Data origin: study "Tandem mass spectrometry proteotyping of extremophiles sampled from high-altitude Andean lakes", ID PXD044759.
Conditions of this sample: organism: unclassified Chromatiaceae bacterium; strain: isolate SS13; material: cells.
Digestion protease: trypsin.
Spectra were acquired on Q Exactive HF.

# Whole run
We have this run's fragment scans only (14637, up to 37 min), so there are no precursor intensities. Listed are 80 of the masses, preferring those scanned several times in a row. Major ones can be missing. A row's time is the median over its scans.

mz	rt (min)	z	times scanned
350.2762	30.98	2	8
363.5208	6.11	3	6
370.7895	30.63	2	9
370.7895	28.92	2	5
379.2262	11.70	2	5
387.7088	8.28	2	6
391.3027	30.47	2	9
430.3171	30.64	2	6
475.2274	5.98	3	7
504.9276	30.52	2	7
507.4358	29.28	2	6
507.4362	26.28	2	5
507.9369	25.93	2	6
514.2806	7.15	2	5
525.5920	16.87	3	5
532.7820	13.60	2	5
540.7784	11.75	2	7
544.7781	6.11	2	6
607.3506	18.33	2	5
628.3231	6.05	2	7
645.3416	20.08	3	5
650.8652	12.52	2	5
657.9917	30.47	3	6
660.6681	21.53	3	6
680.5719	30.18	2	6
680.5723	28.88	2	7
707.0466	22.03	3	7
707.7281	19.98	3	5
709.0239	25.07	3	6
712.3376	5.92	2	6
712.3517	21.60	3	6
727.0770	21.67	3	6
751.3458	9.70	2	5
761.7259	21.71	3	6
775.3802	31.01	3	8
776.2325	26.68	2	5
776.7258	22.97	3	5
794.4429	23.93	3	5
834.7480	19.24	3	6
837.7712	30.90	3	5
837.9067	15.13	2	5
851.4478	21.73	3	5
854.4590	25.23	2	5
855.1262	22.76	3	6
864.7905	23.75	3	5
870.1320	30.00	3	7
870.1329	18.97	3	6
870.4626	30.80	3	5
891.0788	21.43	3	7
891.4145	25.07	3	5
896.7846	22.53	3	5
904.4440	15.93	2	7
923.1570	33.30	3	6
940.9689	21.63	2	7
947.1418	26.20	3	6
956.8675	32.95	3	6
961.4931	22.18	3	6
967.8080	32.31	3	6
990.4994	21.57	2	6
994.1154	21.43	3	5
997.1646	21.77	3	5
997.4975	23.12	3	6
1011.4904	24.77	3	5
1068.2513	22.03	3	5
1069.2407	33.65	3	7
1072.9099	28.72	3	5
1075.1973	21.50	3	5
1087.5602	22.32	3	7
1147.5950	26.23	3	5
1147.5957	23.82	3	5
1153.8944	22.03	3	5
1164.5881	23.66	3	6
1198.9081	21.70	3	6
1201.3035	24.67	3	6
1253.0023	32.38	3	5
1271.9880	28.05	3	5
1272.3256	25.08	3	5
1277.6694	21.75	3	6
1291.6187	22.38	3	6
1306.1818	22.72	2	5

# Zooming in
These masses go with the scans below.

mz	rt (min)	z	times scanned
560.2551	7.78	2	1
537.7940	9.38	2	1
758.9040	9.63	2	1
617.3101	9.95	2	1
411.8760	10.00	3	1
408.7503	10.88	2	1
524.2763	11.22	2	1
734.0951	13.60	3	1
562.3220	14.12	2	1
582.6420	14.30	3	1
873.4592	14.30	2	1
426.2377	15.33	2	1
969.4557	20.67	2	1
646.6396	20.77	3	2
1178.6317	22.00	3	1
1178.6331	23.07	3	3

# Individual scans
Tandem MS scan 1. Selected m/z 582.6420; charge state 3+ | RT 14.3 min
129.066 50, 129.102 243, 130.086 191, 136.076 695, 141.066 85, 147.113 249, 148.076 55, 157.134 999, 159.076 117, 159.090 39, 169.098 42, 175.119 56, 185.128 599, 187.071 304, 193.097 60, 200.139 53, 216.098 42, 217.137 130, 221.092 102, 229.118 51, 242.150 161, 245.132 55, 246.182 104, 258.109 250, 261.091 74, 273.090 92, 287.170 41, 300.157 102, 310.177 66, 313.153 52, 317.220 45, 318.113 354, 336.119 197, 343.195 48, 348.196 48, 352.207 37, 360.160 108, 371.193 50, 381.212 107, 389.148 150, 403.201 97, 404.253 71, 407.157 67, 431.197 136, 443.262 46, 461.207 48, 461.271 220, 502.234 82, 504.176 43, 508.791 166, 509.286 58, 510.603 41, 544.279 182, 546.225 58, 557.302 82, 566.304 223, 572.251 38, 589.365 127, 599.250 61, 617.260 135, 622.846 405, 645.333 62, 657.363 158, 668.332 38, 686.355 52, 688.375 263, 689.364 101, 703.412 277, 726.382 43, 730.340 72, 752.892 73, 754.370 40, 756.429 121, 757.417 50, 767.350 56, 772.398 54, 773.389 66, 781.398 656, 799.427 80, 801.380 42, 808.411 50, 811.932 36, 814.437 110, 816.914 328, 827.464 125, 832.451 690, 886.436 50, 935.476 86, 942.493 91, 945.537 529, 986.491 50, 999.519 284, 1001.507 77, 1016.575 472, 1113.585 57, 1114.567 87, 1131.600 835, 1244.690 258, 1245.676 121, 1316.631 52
Possible sequences:
1) LAGEMLDAIENKGSAVK (confident)
Interpreted peaks: 129.066 internal AG, 129.102 y1-H2O, 130.086 y1-NH3, 141.066 internal SA-H2O, 147.113 y1, 157.134 a2, 159.076 internal SA, 185.128 b2, 187.071 internal GE, 216.098 internal GSA, 217.137 internal ML-CO, 229.118 internal LD, 242.150 b3, 245.132 internal ML, 246.182 y2, 258.109 internal AGE, 261.091 internal EM, 300.157 internal LDA, 317.220 y3, 318.113 internal GEM, 343.195 a4, 352.207 y7²⁺, 360.160 internal MLD, 371.193 b4, 389.148 internal AGEM, 404.253 y4, 431.197 internal GEML, 443.262 y5-H2O, 461.271 y5, 502.234 b5, 508.791 y10²⁺, 557.302 y11-H2O²⁺, 566.304 y11²⁺, 589.365 y6, 622.846 y12²⁺, 688.375 y13²⁺, 703.412 y7, 730.340 b7, 752.892 y14²⁺, 772.398 y15-H2O²⁺, 773.389 a8, 781.398 y15²⁺, 801.380 b8, 808.411 y16-NH3²⁺, 814.437 y8-H2O, 816.914 y16²⁺, 832.451 y8, 945.537 y9, 1016.575 y10, 1113.585 y11-H2O, 1114.567 y11-NH3, 1131.600 y11, 1244.690 y12

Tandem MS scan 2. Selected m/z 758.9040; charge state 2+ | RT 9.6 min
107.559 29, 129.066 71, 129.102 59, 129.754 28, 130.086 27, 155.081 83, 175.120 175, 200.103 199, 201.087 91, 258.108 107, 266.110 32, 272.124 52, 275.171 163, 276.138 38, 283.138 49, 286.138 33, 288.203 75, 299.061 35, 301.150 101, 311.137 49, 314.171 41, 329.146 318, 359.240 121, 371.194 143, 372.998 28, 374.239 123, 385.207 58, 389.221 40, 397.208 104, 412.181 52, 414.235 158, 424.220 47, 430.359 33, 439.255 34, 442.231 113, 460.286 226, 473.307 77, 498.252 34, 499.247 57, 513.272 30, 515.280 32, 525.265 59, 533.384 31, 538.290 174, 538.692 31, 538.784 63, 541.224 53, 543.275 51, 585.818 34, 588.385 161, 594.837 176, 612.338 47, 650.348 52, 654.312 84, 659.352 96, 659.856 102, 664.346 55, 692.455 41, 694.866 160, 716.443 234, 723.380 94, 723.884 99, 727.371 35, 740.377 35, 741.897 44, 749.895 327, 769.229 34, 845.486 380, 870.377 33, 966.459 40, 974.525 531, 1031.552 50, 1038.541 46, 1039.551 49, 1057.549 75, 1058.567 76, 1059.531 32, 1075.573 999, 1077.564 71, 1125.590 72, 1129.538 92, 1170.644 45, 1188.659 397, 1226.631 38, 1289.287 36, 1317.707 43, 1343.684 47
Possible sequences:
1) AGAELTEEQKTAIR (confident)
Interpreted peaks: 129.066 b2, 175.120 y1, 200.103 b3, 201.087 internal AE, 258.108 internal EQ, 288.203 y2, 301.150 a4, 311.137 b4-H2O, 314.171 internal AEL, 329.146 b4, 359.240 y3, 371.194 internal GAEL, 414.235 y7-H2O²⁺, 424.220 b5-H2O, 442.231 b5, 460.286 y4, 515.280 a6, 525.265 b6-H2O, 538.290 y9²⁺, 543.275 b6, 588.385 y5, 594.837 y10²⁺, 650.348 y11-H2O²⁺, 654.312 b7-H2O, 659.352 y11²⁺, 659.856 y11²⁺ 13C, 694.866 y12²⁺, 716.443 y6, 723.380 y13²⁺, 723.884 y13²⁺ 13C, 749.895 p-H2O²⁺, 845.486 y7, 974.525 y8, 1057.549 y9-H2O, 1075.573 y9, 1170.644 y10-H2O, 1188.659 y10, 1317.707 y11

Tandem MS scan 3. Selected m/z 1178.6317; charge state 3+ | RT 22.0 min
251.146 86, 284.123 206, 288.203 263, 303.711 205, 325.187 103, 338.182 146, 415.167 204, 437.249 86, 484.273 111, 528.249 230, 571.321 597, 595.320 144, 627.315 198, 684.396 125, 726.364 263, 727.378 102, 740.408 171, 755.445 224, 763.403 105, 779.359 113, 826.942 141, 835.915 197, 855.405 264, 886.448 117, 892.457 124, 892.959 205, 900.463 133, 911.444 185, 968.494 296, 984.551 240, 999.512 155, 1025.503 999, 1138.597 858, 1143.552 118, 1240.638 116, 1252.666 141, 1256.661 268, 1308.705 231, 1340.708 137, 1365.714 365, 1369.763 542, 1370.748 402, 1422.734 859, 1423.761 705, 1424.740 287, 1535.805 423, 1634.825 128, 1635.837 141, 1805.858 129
Possible sequences:
1) IIDSTGALELKDIPGEMLVLGGGIIGLEMGTVYR with an M+3 precursor (confident)
Interpreted peaks: 284.123 internal PGE, 338.182 y2, 415.167 internal PGEM, 437.249 y3, 528.249 internal PGEML, 571.321 b11²⁺, 595.320 y5, 627.315 internal PGEMLV, 726.364 y6, 826.942 b16²⁺, 855.405 y7, 892.457 b17²⁺, 892.959 b17²⁺ 13C, 900.463 b9, 968.494 y8, 1025.503 y9, 1138.597 y10, 1256.661 b12, 1308.705 y12, 1365.714 y13, 1369.763 b13, 1422.734 y14, 1535.805 y15, 1635.837 b16-NH3

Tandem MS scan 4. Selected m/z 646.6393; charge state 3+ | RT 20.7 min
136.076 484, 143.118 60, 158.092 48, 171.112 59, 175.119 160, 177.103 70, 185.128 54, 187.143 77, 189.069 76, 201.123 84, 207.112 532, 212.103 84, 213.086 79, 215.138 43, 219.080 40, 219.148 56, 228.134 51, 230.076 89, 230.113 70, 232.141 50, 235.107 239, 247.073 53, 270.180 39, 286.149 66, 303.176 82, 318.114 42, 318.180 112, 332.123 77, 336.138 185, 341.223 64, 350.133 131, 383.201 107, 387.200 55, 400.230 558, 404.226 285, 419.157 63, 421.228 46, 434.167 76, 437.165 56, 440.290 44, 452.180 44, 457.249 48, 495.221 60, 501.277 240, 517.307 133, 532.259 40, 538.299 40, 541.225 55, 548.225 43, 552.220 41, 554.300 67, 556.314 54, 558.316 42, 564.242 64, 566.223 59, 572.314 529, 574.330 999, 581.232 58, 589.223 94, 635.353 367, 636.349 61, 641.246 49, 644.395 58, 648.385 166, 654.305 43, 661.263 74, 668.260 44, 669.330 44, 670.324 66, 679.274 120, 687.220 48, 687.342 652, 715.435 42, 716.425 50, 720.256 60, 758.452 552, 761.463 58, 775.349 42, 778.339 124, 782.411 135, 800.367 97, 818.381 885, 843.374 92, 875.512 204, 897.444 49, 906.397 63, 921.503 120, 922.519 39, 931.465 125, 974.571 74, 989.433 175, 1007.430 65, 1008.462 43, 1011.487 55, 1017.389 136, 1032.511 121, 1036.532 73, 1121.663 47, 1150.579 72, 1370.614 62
Possible sequences:
1) SFDSFGFNDYLAGLTQR (confident)
Interpreted peaks: 136.076 imm. Y, 158.092 y1-NH3, 175.119 y1, 207.112 a2, 235.107 b2, 286.149 y2-NH3, 303.176 y2, 332.123 b3-H2O, 350.133 b3, 387.200 y3-NH3, 404.226 y3, 419.157 b4-H2O, 434.167 internal GFND, 437.165 b4, 517.307 y4, 556.314 y5-H2O, 566.223 b5-H2O, 574.330 y5, 641.246 b6, 669.330 y12-NH3²⁺, 758.452 y7, 921.503 y8, 1017.389 b9, 1036.532 y9, 1150.579 y10

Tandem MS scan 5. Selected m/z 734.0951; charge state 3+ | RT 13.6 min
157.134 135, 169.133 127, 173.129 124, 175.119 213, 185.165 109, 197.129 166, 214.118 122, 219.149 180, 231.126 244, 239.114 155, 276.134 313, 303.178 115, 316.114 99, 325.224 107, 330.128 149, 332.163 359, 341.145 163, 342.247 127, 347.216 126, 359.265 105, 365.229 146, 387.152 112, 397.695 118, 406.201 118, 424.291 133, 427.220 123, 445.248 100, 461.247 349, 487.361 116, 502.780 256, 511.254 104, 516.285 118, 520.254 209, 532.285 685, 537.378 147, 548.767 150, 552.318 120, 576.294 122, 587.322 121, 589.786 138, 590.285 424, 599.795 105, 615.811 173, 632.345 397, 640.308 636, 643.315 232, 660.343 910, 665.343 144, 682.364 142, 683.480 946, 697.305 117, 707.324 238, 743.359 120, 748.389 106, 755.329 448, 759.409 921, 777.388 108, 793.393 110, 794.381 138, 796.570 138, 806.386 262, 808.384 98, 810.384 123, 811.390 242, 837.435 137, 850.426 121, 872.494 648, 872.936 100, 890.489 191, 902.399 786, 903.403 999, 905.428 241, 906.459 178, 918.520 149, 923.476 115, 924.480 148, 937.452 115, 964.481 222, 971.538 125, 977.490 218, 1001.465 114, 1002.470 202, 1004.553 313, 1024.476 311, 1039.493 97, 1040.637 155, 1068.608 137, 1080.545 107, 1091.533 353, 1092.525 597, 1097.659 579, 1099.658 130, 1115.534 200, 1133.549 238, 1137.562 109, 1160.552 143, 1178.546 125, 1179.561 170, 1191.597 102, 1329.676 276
Possible sequences:
1) VKHPSEIVNVGDEIPVKVLK (probable)
Interpreted peaks: 325.224 internal PVK, 342.247 y6²⁺, 347.216 b3-H2O, 359.265 y3, 365.229 b3, 424.291 internal PVKV, 427.220 internal PSEI, 487.361 y4, 502.780 b9²⁺, 532.285 b5-NH3, 537.378 internal PVKVL, 552.318 b10²⁺, 660.343 b6-H2O, 683.480 y6, 759.409 b14²⁺, 796.570 y7, 872.494 b8-H2O, 918.520 y17²⁺, 1004.553 b9, 1040.637 y9, 1097.659 y10
Probably co-isolated: THYHGTLIDGTVFDSSYQR, 3+, precursor 733.02. Ions: 175.119 y1, 239.114 b2, 303.178 y2, 640.308 y5, 697.305 b6, 755.329 y6, 902.399 y7, 923.476 b8, 1001.465 y8

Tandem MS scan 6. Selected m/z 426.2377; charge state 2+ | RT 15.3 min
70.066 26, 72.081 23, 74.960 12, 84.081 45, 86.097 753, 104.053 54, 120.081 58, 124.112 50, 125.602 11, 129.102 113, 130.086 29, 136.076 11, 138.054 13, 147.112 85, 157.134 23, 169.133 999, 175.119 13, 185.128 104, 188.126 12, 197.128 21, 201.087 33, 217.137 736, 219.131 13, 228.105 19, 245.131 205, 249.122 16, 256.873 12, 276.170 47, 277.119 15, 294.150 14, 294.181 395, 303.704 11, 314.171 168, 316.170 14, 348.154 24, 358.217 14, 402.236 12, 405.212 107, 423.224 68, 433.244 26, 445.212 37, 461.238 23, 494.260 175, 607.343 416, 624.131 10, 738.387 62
Possible sequences:
1) LMLAEFK (confident)
Interpreted peaks: 84.081 imm. K-NH3, 86.097 imm. L/I, 104.053 imm. M, 120.081 imm. F, 129.102 y1-H2O, 130.086 y1-NH3, 147.112 y1, 157.134 internal LA-CO, 185.128 internal LA, 201.087 internal AE, 217.137 a2, 245.131 b2, 249.122 internal EF-CO, 276.170 y2-H2O, 277.119 internal EF, 294.181 y2, 314.171 internal LAE, 316.170 internal MLA, 348.154 internal AEF, 358.217 b3, 405.212 y3-H2O, 423.224 y3, 445.212 internal MLAE, 461.238 internal LAEF, 494.260 y4, 607.343 y5, 738.387 y6

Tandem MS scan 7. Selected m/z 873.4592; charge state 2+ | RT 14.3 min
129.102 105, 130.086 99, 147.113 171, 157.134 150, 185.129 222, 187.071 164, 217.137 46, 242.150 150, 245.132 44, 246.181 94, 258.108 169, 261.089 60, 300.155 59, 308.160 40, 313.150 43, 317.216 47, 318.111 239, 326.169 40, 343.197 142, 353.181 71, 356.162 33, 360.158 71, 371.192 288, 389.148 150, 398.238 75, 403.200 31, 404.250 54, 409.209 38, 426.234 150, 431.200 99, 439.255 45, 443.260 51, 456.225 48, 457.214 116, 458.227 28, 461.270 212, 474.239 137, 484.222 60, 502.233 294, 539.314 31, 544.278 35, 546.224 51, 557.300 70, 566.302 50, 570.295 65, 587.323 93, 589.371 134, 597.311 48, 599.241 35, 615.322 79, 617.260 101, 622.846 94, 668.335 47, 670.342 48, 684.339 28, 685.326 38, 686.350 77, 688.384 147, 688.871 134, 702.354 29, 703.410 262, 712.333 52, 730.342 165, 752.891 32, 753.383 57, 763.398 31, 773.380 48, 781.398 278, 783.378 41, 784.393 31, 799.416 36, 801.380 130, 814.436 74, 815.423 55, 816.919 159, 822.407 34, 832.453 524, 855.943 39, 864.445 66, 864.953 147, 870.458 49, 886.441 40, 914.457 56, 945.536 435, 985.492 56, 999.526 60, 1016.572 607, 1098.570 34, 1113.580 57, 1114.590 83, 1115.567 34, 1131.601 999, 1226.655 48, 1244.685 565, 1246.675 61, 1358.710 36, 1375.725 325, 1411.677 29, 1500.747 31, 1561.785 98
The same neutral mass as scan 1, in a different charge state and at about the same time. The peaks in common include scan 1's y10, y11, y11²⁺, y12, y12²⁺, y14²⁺, y15²⁺ and y16²⁺.
Possible sequences:
1) LAGEMLDAIENKGSAVK (confident)
Interpreted peaks: 129.102 y1-H2O, 130.086 y1-NH3, 147.113 y1, 157.134 a2, 185.129 b2, 187.071 internal GE, 217.137 internal ML-CO, 242.150 b3, 245.132 internal ML, 246.181 y2, 258.108 internal AGE, 261.089 internal EM, 300.155 internal LDA, 317.216 y3, 318.111 internal GEM, 343.197 a4, 353.181 b4-H2O, 360.158 internal MLD, 371.192 b4, 389.148 internal AGEM, 404.250 y4, 443.260 y5-H2O, 461.270 y5, 474.239 a5, 484.222 b5-H2O, 502.233 b5, 557.300 y11-H2O²⁺, 566.302 y11²⁺, 587.323 a6, 589.371 y6, 597.311 b6-H2O, 615.322 b6, 622.846 y12²⁺, 702.354 a7, 703.410 y7, 712.333 b7-H2O, 730.342 b7, 752.891 y14²⁺, 781.398 y15²⁺, 801.380 b8, 814.436 y8-H2O, 815.423 y8-NH3, 816.919 y16²⁺, 832.453 y8, 864.445 p-H2O²⁺, 864.953 p-NH3²⁺, 914.457 b9, 945.536 y9, 1016.572 y10, 1113.580 y11-H2O, 1131.601 y11, 1244.685 y12, 1375.725 y13, 1411.677 b14-H2O, 1500.747 b15, 1561.785 y15

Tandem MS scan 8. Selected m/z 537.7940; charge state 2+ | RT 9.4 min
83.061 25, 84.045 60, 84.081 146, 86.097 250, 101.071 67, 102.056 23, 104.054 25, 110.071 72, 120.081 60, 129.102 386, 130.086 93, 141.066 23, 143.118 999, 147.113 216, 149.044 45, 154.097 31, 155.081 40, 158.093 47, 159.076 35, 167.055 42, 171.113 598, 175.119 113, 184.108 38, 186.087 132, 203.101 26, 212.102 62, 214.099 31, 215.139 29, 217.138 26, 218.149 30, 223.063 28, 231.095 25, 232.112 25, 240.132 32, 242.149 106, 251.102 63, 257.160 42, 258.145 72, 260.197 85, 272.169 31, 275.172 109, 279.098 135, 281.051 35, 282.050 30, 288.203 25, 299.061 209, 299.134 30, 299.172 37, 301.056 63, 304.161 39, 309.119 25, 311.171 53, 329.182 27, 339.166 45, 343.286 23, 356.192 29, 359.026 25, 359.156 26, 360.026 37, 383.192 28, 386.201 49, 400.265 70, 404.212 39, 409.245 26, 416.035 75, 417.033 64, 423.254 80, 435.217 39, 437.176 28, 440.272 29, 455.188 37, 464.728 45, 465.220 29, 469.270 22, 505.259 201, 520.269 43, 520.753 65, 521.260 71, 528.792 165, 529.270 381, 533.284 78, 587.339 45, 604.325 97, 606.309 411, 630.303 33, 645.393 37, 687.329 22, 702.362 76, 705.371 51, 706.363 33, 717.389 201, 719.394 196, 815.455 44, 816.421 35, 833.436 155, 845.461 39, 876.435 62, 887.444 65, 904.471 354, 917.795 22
Possible sequences:
1) AVANLTTEQK (confident)
Interpreted peaks: 84.045 imm. E-H2O, 84.081 imm. K-NH3, 86.097 imm. L/I, 101.071 imm. Q, 102.056 imm. E, 129.102 y1-H2O, 130.086 y1-NH3, 143.118 a2, 147.113 y1, 158.093 internal AN-CO, 171.113 b2, 186.087 internal AN, 203.101 internal TT, 215.139 internal LT, 231.095 internal TE, 242.149 b3, 257.160 y2-H2O, 258.145 y2-NH3, 275.172 y2, 299.172 internal ANL, 311.171 internal NLT-H2O, 329.182 internal NLT, 339.166 b4-NH3, 356.192 b4, 359.156 internal TEQ, 386.201 y3-H2O, 404.212 y3, 469.270 b5, 505.259 y4, 528.792 p-H2O²⁺, 529.270 p-NH3²⁺, 606.309 y5, 702.362 y6-NH3, 719.394 y6, 833.436 y7, 887.444 y8-NH3, 904.471 y8

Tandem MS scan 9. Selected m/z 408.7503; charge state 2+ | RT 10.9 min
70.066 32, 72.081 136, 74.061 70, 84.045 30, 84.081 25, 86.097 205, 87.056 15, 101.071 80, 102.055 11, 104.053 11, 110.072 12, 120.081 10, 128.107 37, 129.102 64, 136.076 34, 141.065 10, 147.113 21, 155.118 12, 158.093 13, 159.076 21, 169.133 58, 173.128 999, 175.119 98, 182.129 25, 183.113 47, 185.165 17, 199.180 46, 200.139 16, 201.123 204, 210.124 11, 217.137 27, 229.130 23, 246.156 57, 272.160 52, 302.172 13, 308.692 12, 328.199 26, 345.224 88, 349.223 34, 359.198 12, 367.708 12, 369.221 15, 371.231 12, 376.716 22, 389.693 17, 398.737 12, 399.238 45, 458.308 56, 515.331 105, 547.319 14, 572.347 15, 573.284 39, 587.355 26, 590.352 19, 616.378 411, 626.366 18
Possible sequences:
1) TVTGLVAR (confident)
Interpreted peaks: 72.081 imm. V, 74.061 a1, 86.097 imm. L/I, 141.065 internal TG-H2O, 158.093 y1-NH3, 159.076 internal TG, 173.128 a2, 175.119 y1, 183.113 b2-H2O, 201.123 b2, 229.130 y2-NH3, 246.156 y2, 272.160 internal TGL, 302.172 b3, 308.692 y6²⁺, 328.199 y3-NH3, 345.224 y3, 349.223 y7-H2O²⁺, 371.231 internal VTGL, 458.308 y4, 515.331 y5, 616.378 y6

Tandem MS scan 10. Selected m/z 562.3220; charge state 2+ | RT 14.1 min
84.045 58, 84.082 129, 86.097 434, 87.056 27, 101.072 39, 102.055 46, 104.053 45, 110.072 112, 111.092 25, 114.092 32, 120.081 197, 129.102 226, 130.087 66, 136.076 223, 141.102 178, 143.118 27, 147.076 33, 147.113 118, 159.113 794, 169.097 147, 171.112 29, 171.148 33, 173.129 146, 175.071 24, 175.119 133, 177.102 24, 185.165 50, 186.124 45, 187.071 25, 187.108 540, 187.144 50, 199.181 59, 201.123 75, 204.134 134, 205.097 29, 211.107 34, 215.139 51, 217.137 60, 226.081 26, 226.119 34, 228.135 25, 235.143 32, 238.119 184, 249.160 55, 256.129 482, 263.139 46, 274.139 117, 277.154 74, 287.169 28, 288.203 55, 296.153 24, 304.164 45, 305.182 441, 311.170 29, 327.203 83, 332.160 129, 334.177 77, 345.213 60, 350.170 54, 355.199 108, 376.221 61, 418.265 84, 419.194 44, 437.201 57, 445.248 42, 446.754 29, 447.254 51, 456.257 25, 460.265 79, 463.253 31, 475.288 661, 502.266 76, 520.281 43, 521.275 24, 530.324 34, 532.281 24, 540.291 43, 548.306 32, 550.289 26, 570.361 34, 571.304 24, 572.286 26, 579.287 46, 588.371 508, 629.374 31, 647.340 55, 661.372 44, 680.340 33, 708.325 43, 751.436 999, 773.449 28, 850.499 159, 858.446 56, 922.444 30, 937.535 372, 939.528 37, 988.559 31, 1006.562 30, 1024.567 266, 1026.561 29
Possible sequences:
1) VSSVYLGITGK (confident)
Interpreted peaks: 84.082 imm. K-NH3, 86.097 imm. L/I, 129.102 y1-H2O, 130.087 y1-NH3, 136.076 imm. Y, 143.118 internal LG-CO, 147.076 internal SS-CO, 147.113 y1, 159.113 a2, 169.097 b2-H2O, 171.112 internal LG, 175.071 internal SS, 186.124 y2-H2O, 187.108 b2, 187.144 internal IT-CO, 204.134 y2, 215.139 internal IT, 235.143 internal VY-CO, 249.160 internal YL-CO, 256.129 b3-H2O, 263.139 internal VY, 274.139 b3, 277.154 internal YL, 287.169 y3-H2O, 305.182 y3, 332.160 internal SVY-H2O, 334.177 internal YLG, 350.170 internal SVY, 355.199 b4-H2O, 376.221 y7²⁺, 418.265 y4, 437.201 internal SSVY, 460.265 y9-H2O²⁺, 463.253 internal SVYL, 475.288 y5, 570.361 y6-H2O, 588.371 y6, 751.436 y7, 850.499 y8, 937.535 y9, 1006.562 y10-H2O, 1024.567 y10

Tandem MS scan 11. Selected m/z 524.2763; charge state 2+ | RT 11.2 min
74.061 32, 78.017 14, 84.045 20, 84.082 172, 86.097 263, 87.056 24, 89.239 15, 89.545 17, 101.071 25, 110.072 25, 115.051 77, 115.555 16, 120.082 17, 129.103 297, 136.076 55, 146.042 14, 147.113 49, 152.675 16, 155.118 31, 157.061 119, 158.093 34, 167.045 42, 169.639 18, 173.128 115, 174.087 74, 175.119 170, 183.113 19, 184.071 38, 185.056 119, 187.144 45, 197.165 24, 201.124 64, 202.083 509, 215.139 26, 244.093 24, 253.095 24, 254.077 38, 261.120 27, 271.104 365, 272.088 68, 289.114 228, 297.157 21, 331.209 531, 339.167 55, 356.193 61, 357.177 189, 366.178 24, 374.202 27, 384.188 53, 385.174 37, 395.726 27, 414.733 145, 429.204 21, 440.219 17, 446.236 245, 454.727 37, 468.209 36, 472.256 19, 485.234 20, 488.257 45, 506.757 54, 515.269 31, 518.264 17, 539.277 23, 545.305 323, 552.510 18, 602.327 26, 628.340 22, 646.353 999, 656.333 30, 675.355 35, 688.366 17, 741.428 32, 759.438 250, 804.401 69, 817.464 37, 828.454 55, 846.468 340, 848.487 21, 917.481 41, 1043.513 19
Possible sequences:
1) SNSLTVDGVR (confident)
Interpreted peaks: 74.061 imm. T, 86.097 imm. L/I, 87.056 imm. N, 158.093 y1-NH3, 173.128 internal SL-CO, 174.087 a2, 175.119 y1, 183.113 internal SL-H2O, 184.071 b2-H2O, 185.056 b2-NH3, 187.144 internal LT-CO, 201.124 internal SL, 202.083 b2, 215.139 internal LT, 261.120 a3, 271.104 b3-H2O, 272.088 b3-NH3, 289.114 b3, 331.209 y3, 384.188 b4-H2O, 385.174 b4-NH3, 414.733 y8-H2O²⁺, 446.236 y4, 485.234 b5-H2O, 515.269 p-H2O²⁺, 545.305 y5, 628.340 y6-H2O, 646.353 y6, 741.428 y7-H2O, 759.438 y7, 828.454 y8-H2O, 846.468 y8

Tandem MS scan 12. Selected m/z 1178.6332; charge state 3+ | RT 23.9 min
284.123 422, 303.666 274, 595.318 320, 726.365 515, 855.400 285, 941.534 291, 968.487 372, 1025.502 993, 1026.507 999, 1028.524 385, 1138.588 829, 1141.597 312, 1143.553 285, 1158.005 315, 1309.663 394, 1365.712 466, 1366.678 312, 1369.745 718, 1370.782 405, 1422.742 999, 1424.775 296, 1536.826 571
Possible sequences:
1) IIDSTGALELKDIPGEMLVLGGGIIGLEMGTVYR with an M+3 precursor (probable)
Interpreted peaks: 284.123 internal PGE, 595.318 y5, 726.365 y6, 855.400 y7, 968.487 y8, 1025.502 y9, 1026.507 y9 13C, 1138.588 y10, 1365.712 y13, 1369.745 b13, 1422.742 y14

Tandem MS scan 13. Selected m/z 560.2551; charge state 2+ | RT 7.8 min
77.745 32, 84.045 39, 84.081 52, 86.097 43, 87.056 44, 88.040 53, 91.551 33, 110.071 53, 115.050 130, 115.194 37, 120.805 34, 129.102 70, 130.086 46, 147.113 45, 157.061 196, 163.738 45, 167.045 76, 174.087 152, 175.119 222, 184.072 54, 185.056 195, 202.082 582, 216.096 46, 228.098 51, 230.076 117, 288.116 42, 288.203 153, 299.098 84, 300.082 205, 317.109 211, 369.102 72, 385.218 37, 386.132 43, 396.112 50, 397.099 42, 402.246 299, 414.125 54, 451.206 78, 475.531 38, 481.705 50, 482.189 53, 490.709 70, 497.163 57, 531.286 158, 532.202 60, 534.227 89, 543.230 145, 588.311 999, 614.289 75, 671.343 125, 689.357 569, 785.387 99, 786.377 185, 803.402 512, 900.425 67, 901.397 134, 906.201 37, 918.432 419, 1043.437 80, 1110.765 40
Possible sequences:
1) SNDNTGENLR (confident)
Interpreted peaks: 84.045 imm. E-H2O, 86.097 imm. L/I, 87.056 imm. N, 88.040 imm. D, 174.087 a2, 175.119 y1, 184.072 b2-H2O, 185.056 b2-NH3, 202.082 b2, 216.096 internal NT, 230.076 internal ND, 288.203 y2, 299.098 b3-H2O, 300.082 b3-NH3, 317.109 b3, 385.218 y3-NH3, 402.246 y3, 414.125 b4-NH3, 451.206 y8-NH3²⁺, 531.286 y4, 532.202 b5, 588.311 y5, 671.343 y6-H2O, 689.357 y6, 785.387 y7-H2O, 786.377 y7-NH3, 803.402 y7, 900.425 y8-H2O, 901.397 y8-NH3, 918.432 y8

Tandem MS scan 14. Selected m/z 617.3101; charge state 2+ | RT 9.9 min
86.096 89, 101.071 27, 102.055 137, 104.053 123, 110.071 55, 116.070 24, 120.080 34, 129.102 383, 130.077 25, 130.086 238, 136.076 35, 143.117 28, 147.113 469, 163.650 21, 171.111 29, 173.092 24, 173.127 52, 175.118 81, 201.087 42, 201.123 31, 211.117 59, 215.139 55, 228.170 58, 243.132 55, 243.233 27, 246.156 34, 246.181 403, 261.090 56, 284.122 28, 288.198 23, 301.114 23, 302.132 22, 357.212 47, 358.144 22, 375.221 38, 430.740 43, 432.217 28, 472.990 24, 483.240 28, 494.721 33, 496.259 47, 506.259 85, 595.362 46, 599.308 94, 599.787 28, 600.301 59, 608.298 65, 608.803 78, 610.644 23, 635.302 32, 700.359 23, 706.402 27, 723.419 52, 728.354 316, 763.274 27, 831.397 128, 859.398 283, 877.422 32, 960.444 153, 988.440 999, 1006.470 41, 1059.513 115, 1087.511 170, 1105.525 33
Possible sequences:
1) AREIEEMEVK (confident)
Interpreted peaks: 86.096 imm. L/I, 102.055 imm. E, 104.053 imm. M, 129.102 y1-H2O, 130.086 y1-NH3, 147.113 y1, 211.117 b2-NH3, 215.139 internal EI-CO, 228.170 y2-H2O, 243.132 internal EI, 246.181 y2, 261.090 internal EM, 357.212 y3-H2O, 375.221 y3, 494.721 b8²⁺, 506.259 y4, 599.308 b5, 608.298 p-H2O²⁺, 608.803 p-NH3²⁺, 635.302 y5, 700.359 a6, 728.354 b6, 831.397 a7, 859.398 b7, 877.422 y7, 960.444 a8, 988.440 b8, 1006.470 y8, 1059.513 a9, 1087.511 b9

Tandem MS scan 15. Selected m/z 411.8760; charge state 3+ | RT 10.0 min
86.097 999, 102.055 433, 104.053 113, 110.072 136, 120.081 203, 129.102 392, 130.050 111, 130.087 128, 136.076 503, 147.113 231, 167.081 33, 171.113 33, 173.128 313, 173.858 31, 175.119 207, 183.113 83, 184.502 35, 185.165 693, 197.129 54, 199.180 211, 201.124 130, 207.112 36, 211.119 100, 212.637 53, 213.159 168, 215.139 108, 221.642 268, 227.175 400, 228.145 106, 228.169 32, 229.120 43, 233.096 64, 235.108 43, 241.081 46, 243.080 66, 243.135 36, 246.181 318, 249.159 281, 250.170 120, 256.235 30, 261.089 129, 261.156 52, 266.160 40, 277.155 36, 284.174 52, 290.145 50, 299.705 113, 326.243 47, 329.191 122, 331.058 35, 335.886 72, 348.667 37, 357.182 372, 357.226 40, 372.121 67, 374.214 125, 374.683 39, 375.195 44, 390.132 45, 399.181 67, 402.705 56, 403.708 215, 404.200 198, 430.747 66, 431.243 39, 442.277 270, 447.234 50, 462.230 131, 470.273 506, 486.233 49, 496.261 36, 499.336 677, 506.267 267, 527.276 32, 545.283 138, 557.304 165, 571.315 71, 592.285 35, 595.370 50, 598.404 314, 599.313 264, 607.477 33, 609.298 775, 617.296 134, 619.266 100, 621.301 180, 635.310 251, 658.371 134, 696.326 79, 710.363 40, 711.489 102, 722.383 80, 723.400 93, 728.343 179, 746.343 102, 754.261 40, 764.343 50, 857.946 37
The same neutral mass as scan 14, in a different charge state and at about the same time. The peaks in common include that scan's b5, b6, y1, y2, y4 and y5.
Possible sequences:
1) AREIEEMEVK (confident)
Interpreted peaks: 86.097 imm. L/I, 102.055 imm. E, 104.053 imm. M, 129.102 y1-H2O, 130.087 y1-NH3, 147.113 y1, 211.119 b2-NH3, 228.145 b2, 228.169 y2-H2O, 246.181 y2, 329.191 a3, 357.182 b3, 372.121 internal EEM-H2O, 390.132 internal EEM, 442.277 a4, 470.273 b4, 506.267 y4, 599.313 b5, 617.296 y5-H2O, 635.310 y5, 728.343 b6, 746.343 y6-H2O, 764.343 y6
Probably co-isolated: ILVPVKR, 2+, precursor 412.79. Ions: 175.119 y1, 227.175 b2, 326.243 b3, 499.336 y4, 598.404 y5, 711.489 y6

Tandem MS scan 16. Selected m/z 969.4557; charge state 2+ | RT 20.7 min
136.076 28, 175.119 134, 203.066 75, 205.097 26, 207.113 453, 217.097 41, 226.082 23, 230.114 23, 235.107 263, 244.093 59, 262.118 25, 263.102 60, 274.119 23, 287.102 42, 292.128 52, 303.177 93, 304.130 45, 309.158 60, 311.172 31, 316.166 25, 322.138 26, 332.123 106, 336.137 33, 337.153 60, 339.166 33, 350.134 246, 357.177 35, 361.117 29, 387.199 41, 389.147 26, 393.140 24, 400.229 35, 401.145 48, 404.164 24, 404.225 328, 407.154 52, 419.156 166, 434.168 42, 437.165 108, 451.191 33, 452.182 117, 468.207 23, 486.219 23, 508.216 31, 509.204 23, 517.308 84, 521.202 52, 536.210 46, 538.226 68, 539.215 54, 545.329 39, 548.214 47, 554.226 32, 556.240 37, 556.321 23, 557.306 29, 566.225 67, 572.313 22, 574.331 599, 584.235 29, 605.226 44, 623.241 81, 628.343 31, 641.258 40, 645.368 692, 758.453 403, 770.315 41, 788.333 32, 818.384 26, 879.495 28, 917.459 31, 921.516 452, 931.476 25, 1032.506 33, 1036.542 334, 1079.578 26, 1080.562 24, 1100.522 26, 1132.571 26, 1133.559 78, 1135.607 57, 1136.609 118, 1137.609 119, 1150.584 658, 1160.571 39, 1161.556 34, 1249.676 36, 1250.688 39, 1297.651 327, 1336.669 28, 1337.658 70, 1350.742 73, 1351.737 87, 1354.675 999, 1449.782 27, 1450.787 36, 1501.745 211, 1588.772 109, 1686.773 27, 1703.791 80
Same neutral mass as scan 4, in a different charge state and at about the same time. The peaks in common include scan 4's y2, y3, y4, y5, y7, y8, y9 and y10.
Possible sequences:
1) SFDSFGFNDYLAGLTQR (confident)
Interpreted peaks: 136.076 imm. Y, 175.119 y1, 203.066 internal DS, 205.097 internal FG, 207.113 a2, 217.097 b2-H2O, 230.114 internal TQ, 235.107 b2, 262.118 internal FN, 263.102 internal FD, 274.119 internal SFG-H2O, 292.128 internal SFG, 303.177 y2, 322.138 a3, 332.123 b3-H2O, 350.134 b3, 387.199 y3-NH3, 393.140 internal NDY, 404.225 y3, 407.154 internal DSFG, 419.156 b4-H2O, 434.168 internal GFND, 437.165 b4, 517.308 y4, 556.240 a5, 556.321 y5-H2O, 557.306 y5-NH3, 566.225 b5-H2O, 574.331 y5, 584.235 b5, 623.241 b6-H2O, 628.343 y6-NH3, 641.258 b6, 645.368 y6, 758.453 y7, 770.315 b7-H2O, 921.516 y8, 1036.542 y9, 1132.571 y10-H2O, 1133.559 y10-NH3, 1150.584 y10, 1297.651 y11, 1336.669 y12-H2O, 1337.658 y12-NH3, 1354.675 y12, 1501.745 y13, 1588.772 y14, 1686.773 y15-NH3, 1703.791 y15

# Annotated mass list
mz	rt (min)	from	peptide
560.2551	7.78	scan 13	SNDNTGENLR
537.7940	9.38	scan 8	AVANLTTEQK
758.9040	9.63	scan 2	AGAELTEEQKTAIR
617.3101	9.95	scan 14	AREIEEMEVK
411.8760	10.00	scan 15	AREIEEMEVK
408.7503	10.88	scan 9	TVTGLVAR
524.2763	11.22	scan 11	SNSLTVDGVR
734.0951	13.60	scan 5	VKHPSEIVNVGDEIPVKVLK
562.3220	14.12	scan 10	VSSVYLGITGK
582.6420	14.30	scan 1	LAGEMLDAIENKGSAVK
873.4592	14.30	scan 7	LAGEMLDAIENKGSAVK
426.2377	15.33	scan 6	LMLAEFK
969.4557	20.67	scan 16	SFDSFGFNDYLAGLTQR
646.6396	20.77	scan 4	SFDSFGFNDYLAGLTQR
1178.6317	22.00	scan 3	IIDSTGALELKDIPGEMLVLGGGIIGLEMGTVYR with an M+3 precursor
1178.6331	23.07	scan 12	IIDSTGALELKDIPGEMLVLGGGIIGLEMGTVYR with an M+3 precursor